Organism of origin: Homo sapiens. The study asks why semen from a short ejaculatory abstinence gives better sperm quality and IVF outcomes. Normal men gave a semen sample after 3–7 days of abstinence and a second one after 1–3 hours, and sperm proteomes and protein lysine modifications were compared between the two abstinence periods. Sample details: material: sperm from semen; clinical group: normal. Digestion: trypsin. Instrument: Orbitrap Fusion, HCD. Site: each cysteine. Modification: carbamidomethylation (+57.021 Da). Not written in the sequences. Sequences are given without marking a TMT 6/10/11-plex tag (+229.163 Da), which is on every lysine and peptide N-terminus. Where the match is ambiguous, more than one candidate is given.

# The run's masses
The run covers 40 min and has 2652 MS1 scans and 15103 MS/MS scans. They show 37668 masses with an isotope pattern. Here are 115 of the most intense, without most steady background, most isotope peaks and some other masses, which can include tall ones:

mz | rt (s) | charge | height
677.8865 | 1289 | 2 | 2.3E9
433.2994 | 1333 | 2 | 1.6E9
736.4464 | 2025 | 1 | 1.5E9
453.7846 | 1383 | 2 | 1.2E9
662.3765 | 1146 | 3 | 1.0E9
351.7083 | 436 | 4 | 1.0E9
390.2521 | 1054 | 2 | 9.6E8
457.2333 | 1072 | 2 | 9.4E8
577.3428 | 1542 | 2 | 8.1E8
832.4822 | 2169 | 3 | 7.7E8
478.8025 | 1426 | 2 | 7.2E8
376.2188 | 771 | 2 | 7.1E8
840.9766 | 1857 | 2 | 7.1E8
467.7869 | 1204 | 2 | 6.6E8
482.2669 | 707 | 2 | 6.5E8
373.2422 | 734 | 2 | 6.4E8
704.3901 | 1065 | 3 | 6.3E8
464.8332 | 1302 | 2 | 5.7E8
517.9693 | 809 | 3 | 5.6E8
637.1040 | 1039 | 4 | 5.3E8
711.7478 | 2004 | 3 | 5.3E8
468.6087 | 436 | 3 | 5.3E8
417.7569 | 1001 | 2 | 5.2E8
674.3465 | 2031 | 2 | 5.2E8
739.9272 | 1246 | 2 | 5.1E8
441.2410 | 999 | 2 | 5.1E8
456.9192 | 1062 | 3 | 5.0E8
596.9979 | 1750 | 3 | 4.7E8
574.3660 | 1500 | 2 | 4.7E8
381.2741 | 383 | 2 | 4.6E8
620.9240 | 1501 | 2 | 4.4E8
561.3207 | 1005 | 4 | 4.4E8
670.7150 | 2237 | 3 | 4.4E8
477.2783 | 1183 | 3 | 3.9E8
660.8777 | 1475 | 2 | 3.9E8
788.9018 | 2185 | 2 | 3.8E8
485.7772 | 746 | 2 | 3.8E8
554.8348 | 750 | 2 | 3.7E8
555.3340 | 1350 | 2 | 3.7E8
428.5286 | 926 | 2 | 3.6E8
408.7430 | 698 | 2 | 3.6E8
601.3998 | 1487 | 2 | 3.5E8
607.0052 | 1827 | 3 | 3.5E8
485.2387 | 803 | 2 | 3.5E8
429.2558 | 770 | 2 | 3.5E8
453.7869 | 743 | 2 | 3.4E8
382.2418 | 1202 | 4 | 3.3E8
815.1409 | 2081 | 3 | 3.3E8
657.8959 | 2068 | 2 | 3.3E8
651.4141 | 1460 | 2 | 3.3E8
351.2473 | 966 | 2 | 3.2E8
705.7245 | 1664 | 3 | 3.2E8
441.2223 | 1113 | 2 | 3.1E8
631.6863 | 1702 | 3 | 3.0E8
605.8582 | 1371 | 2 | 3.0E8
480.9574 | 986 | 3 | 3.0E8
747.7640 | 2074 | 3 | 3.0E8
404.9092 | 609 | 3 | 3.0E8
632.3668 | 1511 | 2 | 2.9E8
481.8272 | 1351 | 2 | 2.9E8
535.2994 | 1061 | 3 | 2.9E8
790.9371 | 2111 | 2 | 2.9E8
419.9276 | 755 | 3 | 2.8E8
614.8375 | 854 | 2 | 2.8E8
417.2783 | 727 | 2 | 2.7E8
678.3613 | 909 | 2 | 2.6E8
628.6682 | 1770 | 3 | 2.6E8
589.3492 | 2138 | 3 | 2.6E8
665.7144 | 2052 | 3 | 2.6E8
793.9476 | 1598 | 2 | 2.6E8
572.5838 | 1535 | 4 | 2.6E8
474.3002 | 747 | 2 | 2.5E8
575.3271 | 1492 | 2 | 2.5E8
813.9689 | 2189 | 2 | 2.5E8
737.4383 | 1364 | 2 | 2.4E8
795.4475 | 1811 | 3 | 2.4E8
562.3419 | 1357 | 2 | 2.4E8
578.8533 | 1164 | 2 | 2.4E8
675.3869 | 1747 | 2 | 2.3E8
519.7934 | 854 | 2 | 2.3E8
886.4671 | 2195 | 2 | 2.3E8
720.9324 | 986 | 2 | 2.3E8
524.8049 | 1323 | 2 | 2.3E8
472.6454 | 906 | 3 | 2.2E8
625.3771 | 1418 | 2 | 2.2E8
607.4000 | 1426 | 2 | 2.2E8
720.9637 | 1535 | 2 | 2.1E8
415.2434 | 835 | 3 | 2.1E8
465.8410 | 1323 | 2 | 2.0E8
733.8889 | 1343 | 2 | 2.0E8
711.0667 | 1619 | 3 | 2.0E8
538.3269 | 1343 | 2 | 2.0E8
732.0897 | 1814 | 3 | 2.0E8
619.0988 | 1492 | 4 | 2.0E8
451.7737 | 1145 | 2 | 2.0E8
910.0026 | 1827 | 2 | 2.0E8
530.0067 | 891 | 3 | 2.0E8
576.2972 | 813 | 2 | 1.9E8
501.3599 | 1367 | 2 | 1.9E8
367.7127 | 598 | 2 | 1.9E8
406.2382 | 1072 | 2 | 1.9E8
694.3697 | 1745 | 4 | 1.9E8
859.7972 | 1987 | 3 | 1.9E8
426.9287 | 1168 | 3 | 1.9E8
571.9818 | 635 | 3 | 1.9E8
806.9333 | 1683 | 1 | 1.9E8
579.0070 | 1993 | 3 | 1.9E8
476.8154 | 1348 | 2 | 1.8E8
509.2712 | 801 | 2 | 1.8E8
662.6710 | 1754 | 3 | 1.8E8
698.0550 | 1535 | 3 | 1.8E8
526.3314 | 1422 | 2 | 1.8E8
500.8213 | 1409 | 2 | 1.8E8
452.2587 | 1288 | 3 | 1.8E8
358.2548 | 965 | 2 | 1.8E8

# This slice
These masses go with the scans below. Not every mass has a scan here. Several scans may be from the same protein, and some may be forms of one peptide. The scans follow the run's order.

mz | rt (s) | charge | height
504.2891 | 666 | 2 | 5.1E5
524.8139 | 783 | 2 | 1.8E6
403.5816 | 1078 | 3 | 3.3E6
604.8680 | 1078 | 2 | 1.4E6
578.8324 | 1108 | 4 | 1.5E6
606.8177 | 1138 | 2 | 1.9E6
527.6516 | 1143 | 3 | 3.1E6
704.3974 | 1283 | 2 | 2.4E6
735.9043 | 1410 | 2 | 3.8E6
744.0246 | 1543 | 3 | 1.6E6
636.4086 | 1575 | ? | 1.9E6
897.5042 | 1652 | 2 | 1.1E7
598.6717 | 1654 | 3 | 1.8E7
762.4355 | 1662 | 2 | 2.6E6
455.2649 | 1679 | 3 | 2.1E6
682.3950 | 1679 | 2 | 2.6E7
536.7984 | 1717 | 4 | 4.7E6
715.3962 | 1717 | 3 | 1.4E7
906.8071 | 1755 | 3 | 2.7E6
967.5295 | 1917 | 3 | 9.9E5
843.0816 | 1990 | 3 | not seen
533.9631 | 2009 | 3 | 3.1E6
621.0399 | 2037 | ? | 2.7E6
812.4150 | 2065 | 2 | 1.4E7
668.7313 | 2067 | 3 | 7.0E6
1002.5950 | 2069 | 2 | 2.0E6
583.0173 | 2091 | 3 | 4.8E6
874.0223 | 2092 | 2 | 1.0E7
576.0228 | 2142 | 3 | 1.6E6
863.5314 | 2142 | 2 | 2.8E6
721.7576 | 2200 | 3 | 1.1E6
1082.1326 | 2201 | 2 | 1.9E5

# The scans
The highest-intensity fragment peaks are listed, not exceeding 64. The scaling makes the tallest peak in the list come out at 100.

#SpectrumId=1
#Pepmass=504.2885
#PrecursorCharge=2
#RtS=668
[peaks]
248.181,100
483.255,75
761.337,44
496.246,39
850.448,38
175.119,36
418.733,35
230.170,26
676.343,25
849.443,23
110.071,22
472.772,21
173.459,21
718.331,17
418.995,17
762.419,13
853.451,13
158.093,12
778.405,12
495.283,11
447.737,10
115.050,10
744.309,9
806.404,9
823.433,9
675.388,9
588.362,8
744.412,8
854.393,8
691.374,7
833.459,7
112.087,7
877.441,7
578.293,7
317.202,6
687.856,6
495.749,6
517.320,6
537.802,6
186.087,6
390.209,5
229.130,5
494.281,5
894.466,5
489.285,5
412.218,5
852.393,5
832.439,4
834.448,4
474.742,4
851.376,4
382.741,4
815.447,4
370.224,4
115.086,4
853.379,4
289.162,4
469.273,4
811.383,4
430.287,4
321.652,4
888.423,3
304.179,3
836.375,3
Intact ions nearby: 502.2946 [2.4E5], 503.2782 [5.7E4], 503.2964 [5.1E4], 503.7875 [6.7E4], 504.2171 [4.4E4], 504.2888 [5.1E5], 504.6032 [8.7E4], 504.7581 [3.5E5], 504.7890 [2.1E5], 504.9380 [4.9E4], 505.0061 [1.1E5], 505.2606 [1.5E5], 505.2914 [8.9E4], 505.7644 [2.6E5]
Rank 1: SISASSAR, confident, 99%
Protein: Keratin, type I cytoskeletal 15 (KRT15, P19012) (or a close relative), a common contaminant
Fragment matches: 112.087 (immonium R-NH3), 158.093 (y1-NH3), 175.119 (y1), 229.130 (y2-NH3), 230.170 (intact tag), 317.202 (b1), 430.287 (b2), 495.283 (prec-H2O++), 517.320 (b3), 578.293 (y6), 588.362 (b4), 675.388 (b5), 691.374 (y7), 744.412 (b6-H2O), 762.419 (b6), 815.447 (b7-H2O), 833.459 (b7)

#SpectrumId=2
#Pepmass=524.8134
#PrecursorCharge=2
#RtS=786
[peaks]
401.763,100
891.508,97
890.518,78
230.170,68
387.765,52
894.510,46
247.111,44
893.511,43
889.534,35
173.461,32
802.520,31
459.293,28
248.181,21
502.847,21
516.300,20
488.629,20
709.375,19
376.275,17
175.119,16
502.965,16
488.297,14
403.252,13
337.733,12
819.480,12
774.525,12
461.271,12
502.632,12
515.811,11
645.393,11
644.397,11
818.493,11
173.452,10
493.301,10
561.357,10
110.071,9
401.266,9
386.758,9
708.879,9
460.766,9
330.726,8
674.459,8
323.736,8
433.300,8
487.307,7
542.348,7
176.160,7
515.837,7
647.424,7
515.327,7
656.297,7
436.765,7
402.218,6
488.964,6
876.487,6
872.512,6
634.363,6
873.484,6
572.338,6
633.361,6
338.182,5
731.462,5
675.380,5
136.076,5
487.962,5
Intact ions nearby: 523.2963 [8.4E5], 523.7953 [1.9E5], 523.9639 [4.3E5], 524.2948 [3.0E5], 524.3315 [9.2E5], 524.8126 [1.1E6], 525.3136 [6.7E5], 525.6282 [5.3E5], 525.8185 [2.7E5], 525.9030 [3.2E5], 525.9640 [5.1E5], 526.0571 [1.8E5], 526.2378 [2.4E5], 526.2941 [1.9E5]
Rank 1: unassigned

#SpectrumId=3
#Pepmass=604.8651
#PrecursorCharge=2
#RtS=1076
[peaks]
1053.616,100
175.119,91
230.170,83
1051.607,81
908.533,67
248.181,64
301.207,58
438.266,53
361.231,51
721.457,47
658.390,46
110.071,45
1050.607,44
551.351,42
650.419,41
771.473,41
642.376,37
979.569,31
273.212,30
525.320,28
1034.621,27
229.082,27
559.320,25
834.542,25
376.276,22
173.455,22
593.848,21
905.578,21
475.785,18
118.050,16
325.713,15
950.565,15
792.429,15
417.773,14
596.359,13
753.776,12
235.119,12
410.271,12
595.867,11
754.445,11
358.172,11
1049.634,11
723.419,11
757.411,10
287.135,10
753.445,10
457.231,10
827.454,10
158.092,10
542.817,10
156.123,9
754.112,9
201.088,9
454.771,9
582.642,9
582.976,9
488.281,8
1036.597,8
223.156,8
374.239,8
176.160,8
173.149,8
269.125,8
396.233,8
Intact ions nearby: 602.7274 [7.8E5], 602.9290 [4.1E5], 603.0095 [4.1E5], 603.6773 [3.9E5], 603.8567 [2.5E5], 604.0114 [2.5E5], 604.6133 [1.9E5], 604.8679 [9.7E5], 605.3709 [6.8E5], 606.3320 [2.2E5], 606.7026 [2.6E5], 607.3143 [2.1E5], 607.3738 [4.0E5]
Rank 1: AHLVALAER, fairly confident, 90%
Protein: Proteasome subunit alpha type-6 (PSMA6, P60900)
Fragment matches: 110.071 (immonium H), 158.092 (y1-NH3), 175.119 (y1), 201.088 (internal AE), 230.170 (intact tag), 273.212 (a1), 287.135 (y2-NH3), 301.207 (b1), 325.713 (b4++), 358.172 (y3-NH3), 361.231 (b5++), 410.271 (a2), 417.773 (b6++), 438.266 (b2), 454.771 (y8++), 488.281 (y4), 551.351 (b3), 559.320 (y5), 595.867 (prec-H2O++), 596.359 (prec-NH3++), 650.419 (b4), 658.390 (y6), 721.457 (b5), 754.445 (y7-NH3), 771.473 (y7), 834.542 (b6), 905.578 (b7), 908.533 (y8), 1034.621 (b8)

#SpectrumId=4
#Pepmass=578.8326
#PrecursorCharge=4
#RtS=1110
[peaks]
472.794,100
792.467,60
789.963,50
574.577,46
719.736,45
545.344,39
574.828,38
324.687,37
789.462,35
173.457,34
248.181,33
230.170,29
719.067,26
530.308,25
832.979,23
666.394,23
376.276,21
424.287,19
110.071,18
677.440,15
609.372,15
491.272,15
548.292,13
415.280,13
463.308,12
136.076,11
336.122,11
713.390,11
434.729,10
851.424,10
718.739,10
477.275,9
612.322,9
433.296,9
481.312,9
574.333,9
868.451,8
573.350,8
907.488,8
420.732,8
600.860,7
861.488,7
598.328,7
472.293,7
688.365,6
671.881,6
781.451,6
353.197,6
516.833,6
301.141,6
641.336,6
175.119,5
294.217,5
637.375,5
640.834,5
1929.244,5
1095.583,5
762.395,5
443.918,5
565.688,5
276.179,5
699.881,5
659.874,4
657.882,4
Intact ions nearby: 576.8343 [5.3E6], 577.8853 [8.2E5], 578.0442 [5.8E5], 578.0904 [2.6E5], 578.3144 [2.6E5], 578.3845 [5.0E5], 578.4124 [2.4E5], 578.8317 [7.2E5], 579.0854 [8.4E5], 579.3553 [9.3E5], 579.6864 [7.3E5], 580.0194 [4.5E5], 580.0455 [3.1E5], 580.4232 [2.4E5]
Rank 1: RFDGYLNQGANNKK, confident, 99%
Protein: Long-chain fatty acid transport protein 4 (SLC27A4, Q6P1M0)
Fragment matches: 136.076 (immonium Y), 230.170 (intact tag), 324.687 (b3++), 353.197 (b4++), 376.276 (y1), 434.729 (b5++), 481.312 (y4++), 491.272 (b6++), 516.833 (y5++), 545.344 (y6++), 548.292 (b7++), 574.333 (prec-H2O++++), 574.577 (prec-NH3++++), 574.828 (prec-NH3++++ 13C), 600.860 (y7-NH3++), 609.372 (y7++), 612.322 (b8++), 640.834 (b9++), 641.336 (b9++ 13C), 657.882 (y8-NH3++), 666.394 (y8++), 688.365 (b4-NH3), 832.979 (y11++), 851.424 (b5-NH3), 868.451 (b5), 1095.583 (b7)

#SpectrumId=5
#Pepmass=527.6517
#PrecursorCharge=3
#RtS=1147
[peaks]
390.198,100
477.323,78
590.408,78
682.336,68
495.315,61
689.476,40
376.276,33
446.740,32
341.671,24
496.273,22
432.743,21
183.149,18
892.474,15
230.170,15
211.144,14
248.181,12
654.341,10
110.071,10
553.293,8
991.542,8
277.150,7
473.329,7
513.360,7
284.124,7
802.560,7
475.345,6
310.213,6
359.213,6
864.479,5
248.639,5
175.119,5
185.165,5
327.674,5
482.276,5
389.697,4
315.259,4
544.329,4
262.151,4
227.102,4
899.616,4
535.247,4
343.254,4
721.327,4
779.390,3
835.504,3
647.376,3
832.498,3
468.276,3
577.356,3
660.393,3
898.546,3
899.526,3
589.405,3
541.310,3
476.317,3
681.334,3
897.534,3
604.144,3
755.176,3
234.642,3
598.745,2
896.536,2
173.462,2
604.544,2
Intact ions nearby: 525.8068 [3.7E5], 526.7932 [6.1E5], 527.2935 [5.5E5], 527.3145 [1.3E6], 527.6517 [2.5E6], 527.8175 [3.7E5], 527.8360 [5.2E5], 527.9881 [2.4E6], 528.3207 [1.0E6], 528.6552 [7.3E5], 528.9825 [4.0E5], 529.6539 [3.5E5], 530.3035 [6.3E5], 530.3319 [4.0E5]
Rank 1: EHGEPLVITK, confident, 99%
Protein: Protein Shroom2 (SHROOM2, Q13796)
Fragment matches: 110.071 (immonium H), 183.149 (internal PL-CO), 211.144 (internal PL), 227.102 (internal EP), 230.170 (intact tag), 248.639 (b2++), 277.150 (b3++), 284.124 (internal GEP), 310.213 (internal PLV), 341.671 (b4++), 359.213 (b1), 376.276 (y1), 390.198 (b5++), 446.740 (b6++), 468.276 (a2), 477.323 (y2), 496.273 (b2), 553.293 (b3), 590.408 (y3), 654.341 (a4), 682.336 (b4), 689.476 (y4), 779.390 (b5), 802.560 (y5), 864.479 (a6), 892.474 (b6), 899.616 (y6), 991.542 (b7)

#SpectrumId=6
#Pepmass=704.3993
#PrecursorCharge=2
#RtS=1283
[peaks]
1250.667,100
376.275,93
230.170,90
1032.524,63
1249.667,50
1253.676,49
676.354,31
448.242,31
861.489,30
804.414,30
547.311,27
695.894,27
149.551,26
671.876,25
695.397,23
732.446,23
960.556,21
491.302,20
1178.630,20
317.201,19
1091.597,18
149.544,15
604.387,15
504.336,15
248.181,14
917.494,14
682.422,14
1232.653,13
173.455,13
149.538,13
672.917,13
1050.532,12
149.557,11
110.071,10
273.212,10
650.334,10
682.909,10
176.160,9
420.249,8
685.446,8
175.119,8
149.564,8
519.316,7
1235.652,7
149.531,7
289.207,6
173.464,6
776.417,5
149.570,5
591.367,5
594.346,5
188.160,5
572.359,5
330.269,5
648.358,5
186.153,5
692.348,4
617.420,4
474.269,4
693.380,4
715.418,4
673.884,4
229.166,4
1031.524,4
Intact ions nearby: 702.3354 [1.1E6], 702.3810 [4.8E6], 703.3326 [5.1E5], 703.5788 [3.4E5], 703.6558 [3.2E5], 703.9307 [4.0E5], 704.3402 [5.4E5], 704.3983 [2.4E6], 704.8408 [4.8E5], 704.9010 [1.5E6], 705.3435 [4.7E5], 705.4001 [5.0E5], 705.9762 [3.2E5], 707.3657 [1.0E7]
Rank 1: SMVEQLDK, confident, 99%
Protein: BRCA2 and CDKN1A-interacting protein (BCCIP, Q9P287)
Fragment matches: 230.170 (intact tag), 289.207 (a1), 317.201 (b1), 376.275 (y1), 420.249 (a2), 448.242 (b2), 491.302 (y2), 519.316 (a3), 547.311 (b3), 604.387 (y3), 648.358 (a4), 676.354 (b4), 695.397 (prec-H2O++), 695.894 (prec-H2O++ 13C), 715.418 (y4-NH3), 732.446 (y4), 776.417 (a5), 804.414 (b5), 861.489 (y5), 917.494 (b6), 960.556 (y6), 1032.524 (b7), 1091.597 (y7)

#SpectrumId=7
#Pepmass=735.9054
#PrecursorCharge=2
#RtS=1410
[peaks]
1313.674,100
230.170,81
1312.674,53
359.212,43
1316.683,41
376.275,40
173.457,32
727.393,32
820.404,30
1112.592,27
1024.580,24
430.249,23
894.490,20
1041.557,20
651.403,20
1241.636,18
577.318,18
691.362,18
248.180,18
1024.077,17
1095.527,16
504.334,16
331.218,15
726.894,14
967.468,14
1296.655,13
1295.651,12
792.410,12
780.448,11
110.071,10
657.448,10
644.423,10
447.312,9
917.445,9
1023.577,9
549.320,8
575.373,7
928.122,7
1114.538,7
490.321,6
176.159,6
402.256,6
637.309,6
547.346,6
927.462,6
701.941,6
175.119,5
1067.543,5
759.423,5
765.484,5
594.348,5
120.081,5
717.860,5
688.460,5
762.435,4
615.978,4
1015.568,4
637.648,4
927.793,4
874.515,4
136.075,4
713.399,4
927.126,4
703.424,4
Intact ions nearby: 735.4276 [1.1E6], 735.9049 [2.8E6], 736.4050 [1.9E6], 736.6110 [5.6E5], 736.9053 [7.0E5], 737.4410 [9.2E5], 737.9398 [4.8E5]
Rank 1: EAFNEFQK, confident, 99%
Protein: Phosphorylase b kinase regulatory subunit beta (PHKB, Q93100)
Fragment matches: 120.081 (immonium F), 230.170 (intact tag), 331.218 (a1), 359.212 (b1), 376.275 (y1), 402.256 (a2), 430.249 (b2), 504.334 (y2), 549.320 (a3), 577.318 (b3), 651.403 (y3), 691.362 (b4), 726.894 (prec-H2O++), 727.393 (prec-NH3++), 762.435 (y4-H2O), 780.448 (y4), 792.410 (a5), 820.404 (b5), 894.490 (y5), 967.468 (b6), 1041.557 (y6), 1095.527 (b7), 1112.592 (y7)

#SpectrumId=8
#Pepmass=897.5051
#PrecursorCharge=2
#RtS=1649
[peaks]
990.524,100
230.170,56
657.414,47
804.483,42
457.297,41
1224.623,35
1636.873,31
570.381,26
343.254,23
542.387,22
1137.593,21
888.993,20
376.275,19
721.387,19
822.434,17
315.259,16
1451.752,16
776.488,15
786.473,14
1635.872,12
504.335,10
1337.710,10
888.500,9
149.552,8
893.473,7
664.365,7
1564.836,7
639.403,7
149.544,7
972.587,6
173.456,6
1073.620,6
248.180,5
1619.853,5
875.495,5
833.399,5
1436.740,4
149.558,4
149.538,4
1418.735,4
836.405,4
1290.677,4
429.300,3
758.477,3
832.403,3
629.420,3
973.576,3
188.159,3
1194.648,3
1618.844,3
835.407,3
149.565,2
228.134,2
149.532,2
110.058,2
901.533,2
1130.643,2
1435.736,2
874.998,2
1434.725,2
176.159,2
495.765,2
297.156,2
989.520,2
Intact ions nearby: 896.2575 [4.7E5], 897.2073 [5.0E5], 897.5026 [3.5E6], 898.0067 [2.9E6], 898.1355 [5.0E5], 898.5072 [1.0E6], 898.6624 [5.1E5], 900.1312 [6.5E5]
Rank 1: LNISFPATGCQK, confident, 99%
Protein: Small ribosomal subunit protein eS6 (RPS6, P62753)
Fragment matches: 228.134 (internal NI), 230.170 (intact tag), 315.259 (a1), 343.254 (b1), 376.275 (y1), 429.300 (a2), 457.297 (b2), 495.765 (y7++), 504.335 (y2), 542.387 (a3), 570.381 (b3), 629.420 (a4), 639.403 (b4-H2O), 657.414 (b4), 664.365 (y3), 721.387 (y4), 776.488 (a5), 786.473 (b5-H2O), 804.483 (b5), 822.434 (y5), 888.500 (prec-H2O++), 888.993 (prec-NH3++), 893.473 (y6), 901.533 (b6), 990.524 (y7), 1073.620 (b8), 1130.643 (b9), 1137.593 (y8), 1224.623 (y9), 1290.677 (b10), 1337.710 (y10), 1418.735 (b11), 1434.725 (y11-NH3), 1435.736 (y11-NH3 13C), 1451.752 (y11)

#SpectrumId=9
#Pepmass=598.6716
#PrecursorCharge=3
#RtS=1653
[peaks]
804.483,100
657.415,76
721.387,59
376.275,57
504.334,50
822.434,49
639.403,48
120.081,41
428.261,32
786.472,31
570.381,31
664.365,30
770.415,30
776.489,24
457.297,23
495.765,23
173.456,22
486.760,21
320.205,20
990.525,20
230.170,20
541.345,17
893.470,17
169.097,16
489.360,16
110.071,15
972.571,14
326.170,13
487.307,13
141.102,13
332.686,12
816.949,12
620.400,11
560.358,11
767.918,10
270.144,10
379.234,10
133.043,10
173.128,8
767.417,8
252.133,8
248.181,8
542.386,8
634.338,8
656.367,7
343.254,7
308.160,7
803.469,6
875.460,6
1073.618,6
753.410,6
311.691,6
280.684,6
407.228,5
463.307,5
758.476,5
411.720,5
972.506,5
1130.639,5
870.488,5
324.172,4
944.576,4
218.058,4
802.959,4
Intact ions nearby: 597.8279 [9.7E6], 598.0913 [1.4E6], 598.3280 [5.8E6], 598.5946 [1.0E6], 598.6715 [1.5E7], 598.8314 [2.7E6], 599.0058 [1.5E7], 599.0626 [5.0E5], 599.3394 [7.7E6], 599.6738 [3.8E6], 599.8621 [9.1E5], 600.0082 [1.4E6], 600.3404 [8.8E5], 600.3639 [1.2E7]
Same neutral mass as scan 8, at another charge and at about the same time. Recurring here: scan 8's y1, y2, y3, y4, y5, y6, y7 and y7++.
Rank 1: LNISFPATGCQK, confident, 99%
Protein: Small ribosomal subunit protein eS6 (RPS6, P62753)
Fragment matches: 120.081 (immonium F), 133.043 (immonium C(cam)), 141.102 (internal PA-CO), 169.097 (internal PA), 218.058 (internal GC), 230.170 (intact tag), 252.133 (internal PAT-H2O), 270.144 (internal PAT), 324.172 (y3-NH3++), 332.686 (y3++), 343.254 (b1), 376.275 (y1), 411.720 (y5++), 457.297 (b2), 486.760 (y7-H2O++), 487.307 (y2-NH3), 495.765 (y7++), 504.334 (y2), 542.386 (a3), 570.381 (b3), 639.403 (b4-H2O), 657.415 (b4), 664.365 (y3), 721.387 (y4), 776.489 (a5), 786.472 (b5-H2O), 804.483 (b5), 822.434 (y5), 875.460 (y6-H2O), 893.470 (y6), 944.576 (a7), 972.506 (y7-H2O), 972.571 (b7), 990.525 (y7), 1073.618 (b8), 1130.639 (b9)

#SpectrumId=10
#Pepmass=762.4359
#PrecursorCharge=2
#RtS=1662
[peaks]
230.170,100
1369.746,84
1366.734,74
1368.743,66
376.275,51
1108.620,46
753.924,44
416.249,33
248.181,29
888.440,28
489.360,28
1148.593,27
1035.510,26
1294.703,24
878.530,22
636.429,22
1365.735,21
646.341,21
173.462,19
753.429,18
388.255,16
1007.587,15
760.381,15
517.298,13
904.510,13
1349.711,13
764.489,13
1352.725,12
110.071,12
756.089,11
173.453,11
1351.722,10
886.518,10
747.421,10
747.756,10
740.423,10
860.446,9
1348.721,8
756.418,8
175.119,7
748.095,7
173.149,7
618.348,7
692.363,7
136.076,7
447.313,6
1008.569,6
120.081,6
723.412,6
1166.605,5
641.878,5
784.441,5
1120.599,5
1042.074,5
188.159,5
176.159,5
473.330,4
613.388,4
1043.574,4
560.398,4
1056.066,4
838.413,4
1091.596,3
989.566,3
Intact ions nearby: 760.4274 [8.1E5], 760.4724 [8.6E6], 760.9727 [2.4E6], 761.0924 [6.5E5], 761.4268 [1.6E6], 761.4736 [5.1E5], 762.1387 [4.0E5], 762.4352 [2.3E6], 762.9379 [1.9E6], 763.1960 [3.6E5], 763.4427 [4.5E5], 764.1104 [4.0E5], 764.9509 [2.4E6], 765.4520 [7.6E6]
Rank 1: WTENQFLK, confident, 99%
Protein: Protein FAM81B (FAM81B, Q96LP2)
Fragment matches: 120.081 (immonium F), 230.170 (intact tag), 376.275 (y1), 388.255 (a1), 416.249 (b1), 489.360 (y2), 517.298 (b2), 618.348 (a3), 636.429 (y3), 646.341 (b3), 753.429 (prec-H2O++), 753.924 (prec-NH3++), 760.381 (b4), 764.489 (y4), 860.446 (a5), 878.530 (y5), 888.440 (b5), 989.566 (y6-H2O), 1035.510 (b6), 1091.596 (y7-NH3), 1108.620 (y7), 1120.599 (a7), 1148.593 (b7)

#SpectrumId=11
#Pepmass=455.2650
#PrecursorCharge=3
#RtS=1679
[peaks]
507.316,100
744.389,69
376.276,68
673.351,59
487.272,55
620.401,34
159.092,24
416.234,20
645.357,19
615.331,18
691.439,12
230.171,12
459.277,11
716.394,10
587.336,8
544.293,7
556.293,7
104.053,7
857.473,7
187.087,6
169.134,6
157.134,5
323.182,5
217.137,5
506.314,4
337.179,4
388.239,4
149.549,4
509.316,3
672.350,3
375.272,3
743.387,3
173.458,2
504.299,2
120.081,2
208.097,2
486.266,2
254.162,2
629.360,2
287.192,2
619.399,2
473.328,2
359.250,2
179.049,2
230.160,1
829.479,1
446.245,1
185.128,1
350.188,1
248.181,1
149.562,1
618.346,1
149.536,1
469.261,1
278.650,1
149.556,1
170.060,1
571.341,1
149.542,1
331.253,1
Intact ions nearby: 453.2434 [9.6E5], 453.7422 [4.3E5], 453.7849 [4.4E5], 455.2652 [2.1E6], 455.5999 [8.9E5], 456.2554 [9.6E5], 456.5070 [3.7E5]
Rank 1: GEAWALMK, confident, 99%
Protein: Spondin-2 (SPON2, Q9BUD6)
Fragment matches: 104.053 (immonium M), 157.134 (internal AL-CO), 159.092 (immonium W), 185.128 (internal AL), 230.171 (intact tag), 254.162 (y2++), 287.192 (b1), 359.250 (y1-NH3), 376.276 (y1), 388.239 (a2), 416.234 (b2), 459.277 (a3), 469.261 (b3-H2O), 487.272 (b3), 507.316 (y2), 620.401 (y3), 645.357 (a4), 673.351 (b4), 691.439 (y4), 716.394 (a5), 744.389 (b5), 829.479 (a6), 857.473 (b6)

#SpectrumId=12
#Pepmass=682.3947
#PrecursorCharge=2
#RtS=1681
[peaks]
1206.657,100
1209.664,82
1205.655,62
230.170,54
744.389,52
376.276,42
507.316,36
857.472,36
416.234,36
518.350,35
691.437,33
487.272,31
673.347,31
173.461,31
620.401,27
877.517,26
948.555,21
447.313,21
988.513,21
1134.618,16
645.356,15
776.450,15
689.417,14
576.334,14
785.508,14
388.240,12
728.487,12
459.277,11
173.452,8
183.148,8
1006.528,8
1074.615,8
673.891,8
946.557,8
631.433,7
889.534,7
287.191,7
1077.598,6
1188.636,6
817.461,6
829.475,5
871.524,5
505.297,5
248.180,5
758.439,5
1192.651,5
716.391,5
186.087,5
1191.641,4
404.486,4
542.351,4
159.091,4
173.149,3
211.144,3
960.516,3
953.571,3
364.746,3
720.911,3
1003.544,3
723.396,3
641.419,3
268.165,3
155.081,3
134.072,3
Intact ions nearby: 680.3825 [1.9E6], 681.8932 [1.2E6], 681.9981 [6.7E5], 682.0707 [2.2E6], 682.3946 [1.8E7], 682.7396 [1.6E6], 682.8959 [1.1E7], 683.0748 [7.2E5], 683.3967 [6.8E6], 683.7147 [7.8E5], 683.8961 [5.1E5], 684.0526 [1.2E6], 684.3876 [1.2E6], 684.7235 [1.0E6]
Same neutral mass as scan 11, at another charge and at about the same time. The peaks in common include scan 11's b3, b4, b5, b6, y1, y2, y3 and y4.
Rank 1: GEAWALMK, confident, 99%
Protein: Spondin-2 (SPON2, Q9BUD6)
Fragment matches: 159.091 (immonium W), 230.170 (intact tag), 287.191 (b1), 376.276 (y1), 388.240 (a2), 416.234 (b2), 459.277 (a3), 487.272 (b3), 507.316 (y2), 620.401 (y3), 645.356 (a4), 673.347 (b4), 691.437 (y4), 716.391 (a5), 744.389 (b5), 829.475 (a6), 857.472 (b6), 877.517 (y5), 948.555 (y6), 960.516 (a7), 988.513 (b7), 1077.598 (y7)

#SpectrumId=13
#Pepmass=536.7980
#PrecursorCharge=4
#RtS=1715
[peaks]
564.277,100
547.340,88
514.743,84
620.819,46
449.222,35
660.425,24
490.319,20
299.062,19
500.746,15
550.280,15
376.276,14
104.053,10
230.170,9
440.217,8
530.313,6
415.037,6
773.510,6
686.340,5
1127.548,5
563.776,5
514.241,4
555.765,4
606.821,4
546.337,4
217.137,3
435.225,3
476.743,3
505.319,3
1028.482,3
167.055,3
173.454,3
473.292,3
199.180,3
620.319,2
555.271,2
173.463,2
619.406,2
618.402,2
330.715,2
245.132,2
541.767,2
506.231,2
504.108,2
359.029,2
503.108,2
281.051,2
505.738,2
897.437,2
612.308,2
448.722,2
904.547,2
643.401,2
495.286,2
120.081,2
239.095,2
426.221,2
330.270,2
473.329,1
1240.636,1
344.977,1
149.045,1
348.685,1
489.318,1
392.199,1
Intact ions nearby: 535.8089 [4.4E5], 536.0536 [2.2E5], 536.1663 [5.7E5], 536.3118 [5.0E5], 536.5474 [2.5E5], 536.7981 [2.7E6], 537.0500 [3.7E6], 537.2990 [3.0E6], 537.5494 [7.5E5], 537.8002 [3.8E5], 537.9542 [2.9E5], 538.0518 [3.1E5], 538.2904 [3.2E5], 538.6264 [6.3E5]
Rank 1: QHSNSNMVIMLIGNK, confident, 99%
Protein: Ras-related protein Rab-2A (RAB2A, P61019)
Fragment matches: 104.053 (immonium M), 217.137 (internal IM-CO), 230.170 (intact tag), 245.132 (internal IM), 330.715 (y4++), 348.685 (b4++), 376.276 (y1), 392.199 (b5++), 440.217 (b6-H2O++), 449.222 (b6++), 473.292 (y2-NH3), 490.319 (y2), 495.286 (b2), 505.738 (b7-H2O++), 506.231 (b7-NH3++), 514.743 (b7++), 530.313 (y3-NH3), 547.340 (y3), 555.271 (b8-H2O++), 555.765 (b8-NH3++), 564.277 (b8++), 612.308 (b9-NH3++), 620.819 (b9++), 643.401 (y4-NH3), 660.425 (y4), 686.340 (b10++), 773.510 (y5), 897.437 (b6), 904.547 (y6), 1028.482 (b7), 1127.548 (b8), 1240.636 (b9)

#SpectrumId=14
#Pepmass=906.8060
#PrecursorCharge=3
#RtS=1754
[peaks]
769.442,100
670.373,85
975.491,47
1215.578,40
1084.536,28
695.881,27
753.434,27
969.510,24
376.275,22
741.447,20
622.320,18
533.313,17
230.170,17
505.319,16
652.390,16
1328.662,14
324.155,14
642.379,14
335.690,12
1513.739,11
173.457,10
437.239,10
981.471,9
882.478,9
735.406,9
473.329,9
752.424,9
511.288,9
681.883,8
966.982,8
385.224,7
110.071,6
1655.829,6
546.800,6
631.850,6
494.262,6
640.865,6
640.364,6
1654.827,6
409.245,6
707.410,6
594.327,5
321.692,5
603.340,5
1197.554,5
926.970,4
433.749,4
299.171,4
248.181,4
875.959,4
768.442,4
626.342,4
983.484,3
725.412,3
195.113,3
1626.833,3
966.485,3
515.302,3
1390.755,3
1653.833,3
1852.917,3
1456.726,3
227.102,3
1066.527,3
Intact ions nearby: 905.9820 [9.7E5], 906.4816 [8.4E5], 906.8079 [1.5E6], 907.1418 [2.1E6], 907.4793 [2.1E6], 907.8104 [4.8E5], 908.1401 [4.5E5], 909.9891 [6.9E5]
Rank 1: TTTHVPPELGQIMDSETFEK, confident, 99%
Protein: CAAX prenyl protease 1 homolog (ZMPSTE24, O75844)
Fragment matches: 110.071 (immonium H), 195.113 (internal PP), 227.102 (internal PE), 230.170 (intact tag), 299.171 (internal LGQ), 324.155 (internal PPE), 335.690 (b4++), 376.275 (y1), 385.224 (b5++), 433.749 (b6++), 437.239 (internal PPEL), 494.262 (internal PPELG), 505.319 (y2), 515.302 (b3-H2O), 533.313 (b3), 546.800 (b8++), 603.340 (b9++), 622.320 (internal PPELGQ), 631.850 (b10++), 642.379 (a4), 652.390 (y3), 670.373 (b4), 695.881 (b11++), 741.447 (a5), 752.424 (b12++), 753.434 (y4), 769.442 (b5), 882.478 (y5), 926.970 (y14++), 966.485 (y15-H2O++), 966.982 (y15-NH3++), 969.510 (y6), 975.491 (y15++), 1066.527 (y7-H2O), 1084.536 (y7), 1215.578 (y8), 1328.662 (y9), 1390.755 (b11), 1456.726 (y10), 1513.739 (y11), 1626.833 (y12), 1852.917 (y14)

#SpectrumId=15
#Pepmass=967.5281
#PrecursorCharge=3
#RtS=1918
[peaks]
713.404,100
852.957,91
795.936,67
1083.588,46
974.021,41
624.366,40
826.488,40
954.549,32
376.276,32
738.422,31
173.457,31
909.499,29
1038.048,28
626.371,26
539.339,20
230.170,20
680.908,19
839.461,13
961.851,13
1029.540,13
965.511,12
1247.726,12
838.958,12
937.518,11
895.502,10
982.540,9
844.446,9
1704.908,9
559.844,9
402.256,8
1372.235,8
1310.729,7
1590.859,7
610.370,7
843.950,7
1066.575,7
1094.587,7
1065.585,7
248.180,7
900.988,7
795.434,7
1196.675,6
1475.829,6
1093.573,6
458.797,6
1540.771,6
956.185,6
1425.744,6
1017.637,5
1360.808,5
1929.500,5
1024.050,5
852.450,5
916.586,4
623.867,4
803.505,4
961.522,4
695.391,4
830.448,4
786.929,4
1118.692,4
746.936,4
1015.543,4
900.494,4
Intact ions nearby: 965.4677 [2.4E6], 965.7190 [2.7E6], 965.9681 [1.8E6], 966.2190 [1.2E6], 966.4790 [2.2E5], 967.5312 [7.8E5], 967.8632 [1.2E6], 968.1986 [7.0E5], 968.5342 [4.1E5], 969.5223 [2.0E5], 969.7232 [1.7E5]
Rank 1: SKELTTEIDN[Deamidated]NIEQISSYK, confident, 98%
Protein: Keratin, type I cytoskeletal 10 (KRT10, P13645) (or a close relative), a common contaminant
Fragment matches: 230.170 (intact tag), 376.276 (y1), 402.256 (b3++), 458.797 (b4++), 539.339 (y2), 559.844 (b6++), 624.366 (b7++), 626.371 (y3), 680.908 (b8++), 695.391 (y4-H2O), 713.404 (y4), 738.422 (b9++), 786.929 (b10-H2O++), 795.936 (b10++), 803.505 (b3), 826.488 (y5), 843.950 (b11-H2O++), 844.446 (b11-NH3++), 852.957 (b11++), 900.494 (b12-H2O++), 900.988 (b12-NH3++), 909.499 (b12++), 916.586 (b4), 937.518 (y6-NH3), 954.549 (y6), 961.522 (prec-H2O+++), 961.851 (prec-NH3+++), 965.511 (b13-NH3++), 974.021 (b13++), 1017.637 (b5), 1029.540 (b14-NH3++), 1038.048 (b14++), 1065.585 (y7-H2O), 1083.588 (y7), 1094.587 (b15++), 1118.692 (b6), 1196.675 (y8), 1247.726 (b7), 1360.808 (b8), 1425.744 (y10), 1475.829 (b9), 1540.771 (y11), 1590.859 (b10), 1704.908 (b11)

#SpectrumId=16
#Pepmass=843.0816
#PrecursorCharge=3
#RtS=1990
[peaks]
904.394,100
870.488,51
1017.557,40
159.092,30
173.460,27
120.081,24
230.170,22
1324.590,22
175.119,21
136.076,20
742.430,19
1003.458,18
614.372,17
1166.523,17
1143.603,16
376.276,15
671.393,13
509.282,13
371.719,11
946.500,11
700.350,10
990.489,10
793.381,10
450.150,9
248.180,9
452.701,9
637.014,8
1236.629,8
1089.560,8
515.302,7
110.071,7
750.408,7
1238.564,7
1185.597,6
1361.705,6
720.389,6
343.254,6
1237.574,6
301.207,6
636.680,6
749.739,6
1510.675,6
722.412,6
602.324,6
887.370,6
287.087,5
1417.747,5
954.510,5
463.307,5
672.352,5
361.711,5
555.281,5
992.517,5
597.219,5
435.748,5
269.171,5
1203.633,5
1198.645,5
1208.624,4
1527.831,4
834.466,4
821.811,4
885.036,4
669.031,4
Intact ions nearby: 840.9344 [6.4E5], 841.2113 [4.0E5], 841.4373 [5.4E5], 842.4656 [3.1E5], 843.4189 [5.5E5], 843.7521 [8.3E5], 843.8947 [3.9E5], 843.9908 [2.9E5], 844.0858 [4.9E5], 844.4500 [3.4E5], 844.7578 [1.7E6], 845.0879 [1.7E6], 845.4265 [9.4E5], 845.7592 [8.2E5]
Rank 1: DGLVGAQFWSAYVPCQTQDR, confident, 99%
Protein: Dipeptidase 2 (DPEP2, Q9H4A9)
Fragment matches: 120.081 (immonium F), 136.076 (immonium Y), 159.092 (immonium W), 175.119 (y1), 230.170 (intact tag), 452.701 (y7++), 515.302 (b3), 614.372 (b4), 671.393 (b5), 742.430 (b6), 870.488 (b7), 887.370 (y7-NH3), 904.394 (y7), 1003.458 (y8), 1017.557 (b8), 1166.523 (y9), 1203.633 (b9), 1237.574 (y10), 1324.590 (y11), 1361.705 (b11), 1510.675 (y12)

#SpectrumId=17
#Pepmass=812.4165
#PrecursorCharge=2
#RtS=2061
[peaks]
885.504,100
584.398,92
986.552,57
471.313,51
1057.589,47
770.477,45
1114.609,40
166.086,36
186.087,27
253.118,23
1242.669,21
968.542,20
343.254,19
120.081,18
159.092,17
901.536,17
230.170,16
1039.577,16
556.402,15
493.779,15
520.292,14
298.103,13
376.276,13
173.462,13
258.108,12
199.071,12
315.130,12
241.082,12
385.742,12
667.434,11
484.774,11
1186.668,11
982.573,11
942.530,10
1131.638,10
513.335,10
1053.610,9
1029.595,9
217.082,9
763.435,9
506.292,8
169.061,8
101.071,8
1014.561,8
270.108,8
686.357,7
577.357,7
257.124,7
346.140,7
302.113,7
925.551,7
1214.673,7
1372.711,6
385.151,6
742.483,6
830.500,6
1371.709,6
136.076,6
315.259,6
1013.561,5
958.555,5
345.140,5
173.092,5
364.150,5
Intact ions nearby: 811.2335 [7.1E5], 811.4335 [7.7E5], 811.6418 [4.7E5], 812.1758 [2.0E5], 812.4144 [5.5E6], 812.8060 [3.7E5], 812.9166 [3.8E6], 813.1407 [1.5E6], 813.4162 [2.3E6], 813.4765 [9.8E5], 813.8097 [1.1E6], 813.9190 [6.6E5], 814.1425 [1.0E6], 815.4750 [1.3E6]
Rank 1: LQIWDTAGQESF, confident, 99%
Protein: Ras-related protein Rab-2A (RAB2A, P61019) (or a close relative)
Fragment matches: 101.071 (immonium Q), 120.081 (immonium F), 159.092 (immonium W), 166.086 (y1), 173.092 (internal TA), 186.087 (internal GQ), 199.071 (internal DT-H2O), 217.082 (internal DT), 230.170 (intact tag), 253.118 (y2), 257.124 (internal AGQ), 258.108 (internal QE), 302.113 (internal WD), 315.130 (internal GQE), 315.259 (a1), 343.254 (b1), 345.140 (internal QES), 364.150 (y3-H2O), 471.313 (b2), 556.402 (a3), 584.398 (b3), 742.483 (a4), 770.477 (b4), 885.504 (b5), 958.555 (a6), 968.542 (b6-H2O), 986.552 (b6), 1029.595 (a7), 1039.577 (b7-H2O), 1057.589 (b7), 1114.609 (b8), 1214.673 (a9), 1242.669 (b9), 1371.709 (b10), 1372.711 (b10 13C)

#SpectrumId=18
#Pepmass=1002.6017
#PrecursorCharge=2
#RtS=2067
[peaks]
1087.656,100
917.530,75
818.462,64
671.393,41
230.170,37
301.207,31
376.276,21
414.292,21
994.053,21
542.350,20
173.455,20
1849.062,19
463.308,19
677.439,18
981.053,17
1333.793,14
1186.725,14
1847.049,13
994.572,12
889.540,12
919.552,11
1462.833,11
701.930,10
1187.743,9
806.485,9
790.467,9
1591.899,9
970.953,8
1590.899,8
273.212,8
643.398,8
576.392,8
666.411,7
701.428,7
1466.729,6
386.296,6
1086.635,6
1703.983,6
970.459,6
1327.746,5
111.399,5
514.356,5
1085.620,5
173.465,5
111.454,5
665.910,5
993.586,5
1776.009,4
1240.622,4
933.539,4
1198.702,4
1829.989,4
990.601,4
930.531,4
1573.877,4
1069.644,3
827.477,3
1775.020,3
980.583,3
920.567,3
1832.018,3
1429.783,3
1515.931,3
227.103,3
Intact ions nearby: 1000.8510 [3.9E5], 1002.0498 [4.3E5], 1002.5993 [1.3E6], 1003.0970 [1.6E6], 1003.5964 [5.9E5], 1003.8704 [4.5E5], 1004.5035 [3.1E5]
Rank 1: AIQEFVPALETLSK, fairly confident, 90%
Protein: Protein FAM81B (FAM81B, Q96LP2)
Fragment matches: 230.170 (intact tag), 273.212 (a1), 301.207 (b1), 376.276 (y1), 386.296 (a2), 414.292 (b2), 463.308 (y2), 514.356 (a3), 542.350 (b3), 576.392 (y3), 643.398 (a4), 671.393 (b4), 677.439 (y4), 790.467 (a5), 806.485 (y5), 818.462 (b5), 889.540 (a6), 917.530 (b6), 990.601 (y7), 993.586 (prec-H2O++), 1069.644 (y8-H2O), 1085.620 (b8), 1087.656 (y8), 1186.725 (y9), 1198.702 (b9), 1327.746 (b10), 1333.793 (y10), 1462.833 (y11), 1573.877 (y12-NH3), 1590.899 (y12), 1591.899 (y12 13C), 1703.983 (y13)

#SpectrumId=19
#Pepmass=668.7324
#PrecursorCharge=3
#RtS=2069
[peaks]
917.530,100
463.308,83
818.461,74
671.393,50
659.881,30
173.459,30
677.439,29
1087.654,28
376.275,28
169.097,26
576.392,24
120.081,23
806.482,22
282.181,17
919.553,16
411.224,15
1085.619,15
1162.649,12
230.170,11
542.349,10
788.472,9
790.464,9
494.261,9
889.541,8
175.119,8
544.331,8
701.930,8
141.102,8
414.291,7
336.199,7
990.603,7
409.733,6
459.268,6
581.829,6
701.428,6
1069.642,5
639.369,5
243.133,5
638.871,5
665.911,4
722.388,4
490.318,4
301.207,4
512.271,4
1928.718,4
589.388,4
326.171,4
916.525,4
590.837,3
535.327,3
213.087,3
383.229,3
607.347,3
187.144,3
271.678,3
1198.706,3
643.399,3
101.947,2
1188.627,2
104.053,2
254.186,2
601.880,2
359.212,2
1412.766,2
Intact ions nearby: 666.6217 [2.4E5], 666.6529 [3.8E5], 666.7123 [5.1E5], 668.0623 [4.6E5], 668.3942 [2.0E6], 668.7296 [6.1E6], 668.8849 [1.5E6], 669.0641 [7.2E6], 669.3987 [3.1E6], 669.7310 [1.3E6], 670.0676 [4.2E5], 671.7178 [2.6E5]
The same neutral mass as scan 18, at another charge and at about the same time. The peaks in common include scan 18's b9, y1, y2, y3, y4, y5, y7 and y8.
Rank 1: AIQEFVPALETLSK, confident, 99%
Protein: Protein FAM81B (FAM81B, Q96LP2)
Fragment matches: 120.081 (immonium F), 141.102 (internal PA-CO), 169.097 (internal PA), 230.170 (intact tag), 243.133 (internal LE), 282.181 (internal PAL), 301.207 (b1), 376.275 (y1), 411.224 (internal PALE), 414.291 (b2), 463.308 (y2), 512.271 (internal PALET), 535.327 (y8-H2O++), 542.349 (b3), 544.331 (y8++), 576.392 (y3), 643.399 (a4), 671.393 (b4), 677.439 (y4), 788.472 (y5-H2O), 790.464 (a5), 806.482 (y5), 818.461 (b5), 917.530 (b6), 990.603 (y7), 1069.642 (y8-H2O), 1085.619 (b8), 1087.654 (y8), 1198.706 (b9)

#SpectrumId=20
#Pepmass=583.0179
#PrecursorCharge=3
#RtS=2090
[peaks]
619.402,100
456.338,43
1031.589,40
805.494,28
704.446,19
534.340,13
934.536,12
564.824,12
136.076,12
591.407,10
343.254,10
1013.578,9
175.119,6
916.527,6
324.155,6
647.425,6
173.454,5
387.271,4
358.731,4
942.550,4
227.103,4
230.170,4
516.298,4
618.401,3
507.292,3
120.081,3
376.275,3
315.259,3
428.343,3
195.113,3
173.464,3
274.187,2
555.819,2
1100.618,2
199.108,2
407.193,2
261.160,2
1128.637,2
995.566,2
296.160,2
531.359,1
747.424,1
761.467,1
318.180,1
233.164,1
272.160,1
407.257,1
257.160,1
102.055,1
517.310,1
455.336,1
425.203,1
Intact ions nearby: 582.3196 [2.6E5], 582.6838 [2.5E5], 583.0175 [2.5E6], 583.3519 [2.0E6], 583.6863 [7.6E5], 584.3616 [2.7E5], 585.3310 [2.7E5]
Rank 1: LLYPPETGLFLVR, confident, 99%
Protein: Tyrosine-protein kinase CSK (CSK, P41240)
Fragment matches: 102.055 (immonium E), 120.081 (immonium F), 136.076 (immonium Y), 175.119 (y1), 195.113 (internal PP), 199.108 (internal PE-CO), 227.103 (internal PE), 230.170 (intact tag), 233.164 (internal LF-CO), 257.160 (y2-NH3), 261.160 (internal LF), 272.160 (internal TGL), 274.187 (y2), 315.259 (a1), 318.180 (internal GLF), 324.155 (internal PPE), 343.254 (b1), 387.271 (y3), 425.203 (internal PPET), 428.343 (a2), 456.338 (b2), 507.292 (y9-H2O++), 516.298 (y9++), 517.310 (y4-NH3), 534.340 (y4), 555.819 (y10-H2O++), 564.824 (y10++), 591.407 (a3), 619.402 (b3), 647.425 (y5), 704.446 (y6), 805.494 (y7), 916.527 (y8-H2O), 934.536 (y8), 942.550 (b6), 1013.578 (y9-H2O), 1031.589 (y9), 1100.618 (b8), 1128.637 (y10)

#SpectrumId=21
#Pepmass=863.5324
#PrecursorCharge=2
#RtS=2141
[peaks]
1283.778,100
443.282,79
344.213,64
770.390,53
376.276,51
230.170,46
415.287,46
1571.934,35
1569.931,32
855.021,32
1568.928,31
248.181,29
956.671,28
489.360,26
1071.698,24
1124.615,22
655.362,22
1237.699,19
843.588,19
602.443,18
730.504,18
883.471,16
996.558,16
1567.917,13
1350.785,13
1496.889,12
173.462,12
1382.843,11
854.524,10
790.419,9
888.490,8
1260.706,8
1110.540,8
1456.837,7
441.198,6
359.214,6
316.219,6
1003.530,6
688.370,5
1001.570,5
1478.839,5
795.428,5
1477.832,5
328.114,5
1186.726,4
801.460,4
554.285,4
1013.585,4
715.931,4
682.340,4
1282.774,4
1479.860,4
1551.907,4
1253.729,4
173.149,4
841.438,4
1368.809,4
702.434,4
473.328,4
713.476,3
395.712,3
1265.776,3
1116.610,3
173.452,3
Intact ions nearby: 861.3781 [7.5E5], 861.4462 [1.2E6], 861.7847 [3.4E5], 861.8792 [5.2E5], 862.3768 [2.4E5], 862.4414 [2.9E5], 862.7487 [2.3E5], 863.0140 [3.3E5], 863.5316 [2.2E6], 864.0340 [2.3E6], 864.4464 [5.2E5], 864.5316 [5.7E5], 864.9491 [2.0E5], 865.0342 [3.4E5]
Rank 1: NVPDDILQLLK, confident, 99%
Protein: Dipeptidase 2 (DPEP2, Q9H4A9) (or a close relative)
Fragment matches: 230.170 (intact tag), 316.219 (a1), 328.114 (internal PDD), 344.213 (b1), 376.276 (y1), 415.287 (a2), 441.198 (internal PDDI), 443.282 (b2), 489.360 (y2), 554.285 (internal PDDIL), 602.443 (y3), 655.362 (b4), 682.340 (internal PDDILQ), 713.476 (y4-NH3), 730.504 (y4), 770.390 (b5), 843.588 (y5), 854.524 (prec-H2O++), 855.021 (prec-NH3++), 883.471 (b6), 956.671 (y6), 996.558 (b7), 1071.698 (y7), 1124.615 (b8), 1186.726 (y8), 1237.699 (b9), 1265.776 (y9-H2O), 1283.778 (y9), 1350.785 (b10), 1382.843 (y10)

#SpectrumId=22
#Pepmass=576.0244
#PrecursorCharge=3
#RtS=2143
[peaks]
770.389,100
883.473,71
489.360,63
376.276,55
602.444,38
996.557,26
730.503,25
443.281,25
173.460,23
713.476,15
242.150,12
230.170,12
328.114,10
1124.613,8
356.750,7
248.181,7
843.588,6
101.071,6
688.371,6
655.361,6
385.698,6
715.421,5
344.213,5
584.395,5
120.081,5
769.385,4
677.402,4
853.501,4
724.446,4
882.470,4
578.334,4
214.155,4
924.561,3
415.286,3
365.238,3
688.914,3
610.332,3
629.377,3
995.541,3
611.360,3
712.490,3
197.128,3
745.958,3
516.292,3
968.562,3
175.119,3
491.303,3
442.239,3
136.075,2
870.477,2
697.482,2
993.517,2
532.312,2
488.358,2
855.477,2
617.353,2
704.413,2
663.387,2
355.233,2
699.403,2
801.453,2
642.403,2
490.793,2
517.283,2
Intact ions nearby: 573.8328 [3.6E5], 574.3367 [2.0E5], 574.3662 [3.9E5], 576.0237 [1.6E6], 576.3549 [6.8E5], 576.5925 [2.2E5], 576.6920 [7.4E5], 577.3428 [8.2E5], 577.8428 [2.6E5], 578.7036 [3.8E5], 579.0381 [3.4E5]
The same neutral mass as scan 21, in a different charge state and at about the same time. Shared peaks include that scan's b6, b7, b8, y1, y2, y3, y4 and y5.
Rank 1: NVPDDILQLLK, confident, 99%
Protein: Dipeptidase 2 (DPEP2, Q9H4A9) (or a close relative)
Fragment matches: 101.071 (immonium Q), 197.128 (internal VP), 214.155 (internal LQ-CO), 230.170 (intact tag), 242.150 (internal LQ), 328.114 (internal PDD), 344.213 (b1), 355.233 (internal ILQ), 376.276 (y1), 415.286 (a2), 443.281 (b2), 489.360 (y2), 602.444 (y3), 655.361 (b4), 712.490 (y4-H2O), 713.476 (y4-NH3), 730.503 (y4), 770.389 (b5), 843.588 (y5), 855.477 (a6), 883.473 (b6), 968.562 (a7), 996.557 (b7), 1124.613 (b8)

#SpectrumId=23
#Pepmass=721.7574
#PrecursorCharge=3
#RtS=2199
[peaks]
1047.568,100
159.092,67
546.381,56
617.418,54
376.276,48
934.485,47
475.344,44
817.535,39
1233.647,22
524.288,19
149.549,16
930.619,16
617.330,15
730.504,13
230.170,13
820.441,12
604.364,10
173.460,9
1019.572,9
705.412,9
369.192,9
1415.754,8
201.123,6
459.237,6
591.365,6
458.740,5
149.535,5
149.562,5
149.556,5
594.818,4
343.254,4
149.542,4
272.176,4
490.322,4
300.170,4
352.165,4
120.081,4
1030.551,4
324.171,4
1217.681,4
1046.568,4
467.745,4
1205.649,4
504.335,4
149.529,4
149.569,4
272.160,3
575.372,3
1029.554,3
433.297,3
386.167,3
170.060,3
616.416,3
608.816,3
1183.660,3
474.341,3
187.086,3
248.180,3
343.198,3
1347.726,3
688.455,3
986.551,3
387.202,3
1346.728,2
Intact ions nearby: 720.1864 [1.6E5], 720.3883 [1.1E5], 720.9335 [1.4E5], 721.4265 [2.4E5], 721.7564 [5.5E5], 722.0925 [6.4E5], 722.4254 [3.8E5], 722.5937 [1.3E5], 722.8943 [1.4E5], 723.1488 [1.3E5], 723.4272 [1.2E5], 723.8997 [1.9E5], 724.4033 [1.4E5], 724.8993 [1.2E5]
Rank 1: IFNTN[Deamidated]NLWISLAAVK, confident, 98%
Protein: UTP--glucose-1-phosphate uridylyltransferase (UGP2, Q16851)
Fragment matches: 120.081 (immonium F), 159.092 (immonium W), 201.123 (internal IS), 230.170 (intact tag), 272.160 (internal SLA), 272.176 (internal LW-CO), 300.170 (internal LW), 343.198 (internal SLAA), 343.254 (b1), 369.192 (internal WIS-H2O), 376.276 (y1), 387.202 (internal WIS), 475.344 (y2), 490.322 (b2), 546.381 (y3), 604.364 (b3), 617.418 (y4), 705.412 (b4), 730.504 (y5), 817.535 (y6), 820.441 (b5), 930.619 (y7), 934.485 (b6), 1019.572 (a7), 1029.554 (b7-H2O), 1047.568 (b7), 1205.649 (a8), 1233.647 (b8), 1346.728 (b9), 1347.726 (b9 13C), 1415.754 (b10-H2O)

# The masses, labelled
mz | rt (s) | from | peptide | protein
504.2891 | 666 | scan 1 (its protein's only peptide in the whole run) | SISASSAR | KRT15 (or a close relative), a contaminant (rests on one peptide)
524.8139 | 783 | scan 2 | no label | -
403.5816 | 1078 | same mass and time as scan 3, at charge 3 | AHLVALAER | PSMA6
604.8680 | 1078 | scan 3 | AHLVALAER | PSMA6
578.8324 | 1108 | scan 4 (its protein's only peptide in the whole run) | RFDGYLNQGANNKK | SLC27A4 (rests on one peptide)
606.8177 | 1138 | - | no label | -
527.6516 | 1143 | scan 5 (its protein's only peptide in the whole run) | EHGEPLVITK | SHROOM2 (rests on one peptide)
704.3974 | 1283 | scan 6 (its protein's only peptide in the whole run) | SMVEQLDK | BCCIP (rests on one peptide)
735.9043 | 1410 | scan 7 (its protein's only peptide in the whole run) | EAFNEFQK | PHKB (rests on one peptide)
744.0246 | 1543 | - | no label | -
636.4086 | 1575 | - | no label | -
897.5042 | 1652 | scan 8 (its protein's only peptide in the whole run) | LNISFPATGCQK | RPS6 (rests on one peptide)
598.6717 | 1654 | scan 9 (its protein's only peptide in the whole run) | LNISFPATGCQK | RPS6 (rests on one peptide)
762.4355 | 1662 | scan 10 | WTENQFLK | FAM81B
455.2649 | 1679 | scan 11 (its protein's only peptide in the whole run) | GEAWALMK | SPON2 (rests on one peptide)
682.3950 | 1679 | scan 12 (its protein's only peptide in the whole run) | GEAWALMK | SPON2 (rests on one peptide)
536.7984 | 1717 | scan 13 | QHSNSNMVIMLIGNK | RAB2A
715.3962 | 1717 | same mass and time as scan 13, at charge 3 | QHSNSNMVIMLIGNK | RAB2A
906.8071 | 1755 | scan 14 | TTTHVPPELGQIMDSETFEK | ZMPSTE24
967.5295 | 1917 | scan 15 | SKELTTEIDN[Deamidated]NIEQISSYK | KRT10 (or a close relative), a contaminant
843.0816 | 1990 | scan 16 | DGLVGAQFWSAYVPCQTQDR | DPEP2
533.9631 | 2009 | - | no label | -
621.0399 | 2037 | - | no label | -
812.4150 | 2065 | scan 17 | LQIWDTAGQESF | RAB2A (or a close relative)
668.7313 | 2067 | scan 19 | AIQEFVPALETLSK | FAM81B
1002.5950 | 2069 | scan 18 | AIQEFVPALETLSK | FAM81B
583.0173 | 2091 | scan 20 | LLYPPETGLFLVR | CSK
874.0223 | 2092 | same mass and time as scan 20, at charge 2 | LLYPPETGLFLVR | CSK
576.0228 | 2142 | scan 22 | NVPDDILQLLK | DPEP2 (or a close relative)
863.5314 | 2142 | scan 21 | NVPDDILQLLK | DPEP2 (or a close relative)
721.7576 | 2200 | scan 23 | IFNTN[Deamidated]NLWISLAAVK | UGP2
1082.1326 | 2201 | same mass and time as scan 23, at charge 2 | IFNTN[Deamidated]NLWISLAAVK | UGP2

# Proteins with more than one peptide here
- Scans 10, 18 and 19: 2 peptides of Protein FAM81B (FAM81B, Q96LP2). These scans cover residues 244-257 and 316-323 of its 452 residues.
- Scans 13 and 17: 2 peptides of Ras-related protein Rab-2A (RAB2A, P61019). These scans cover residues 57-68 and 106-120 of its 212 residues. 1 of the peptides could also come from a close relative.
- Scans 16, 21 and 22: 2 peptides of Dipeptidase 2 (DPEP2, Q9H4A9). These scans cover residues 124-143 and 294-304 of its 486 residues. 1 of the peptides could also come from a close relative.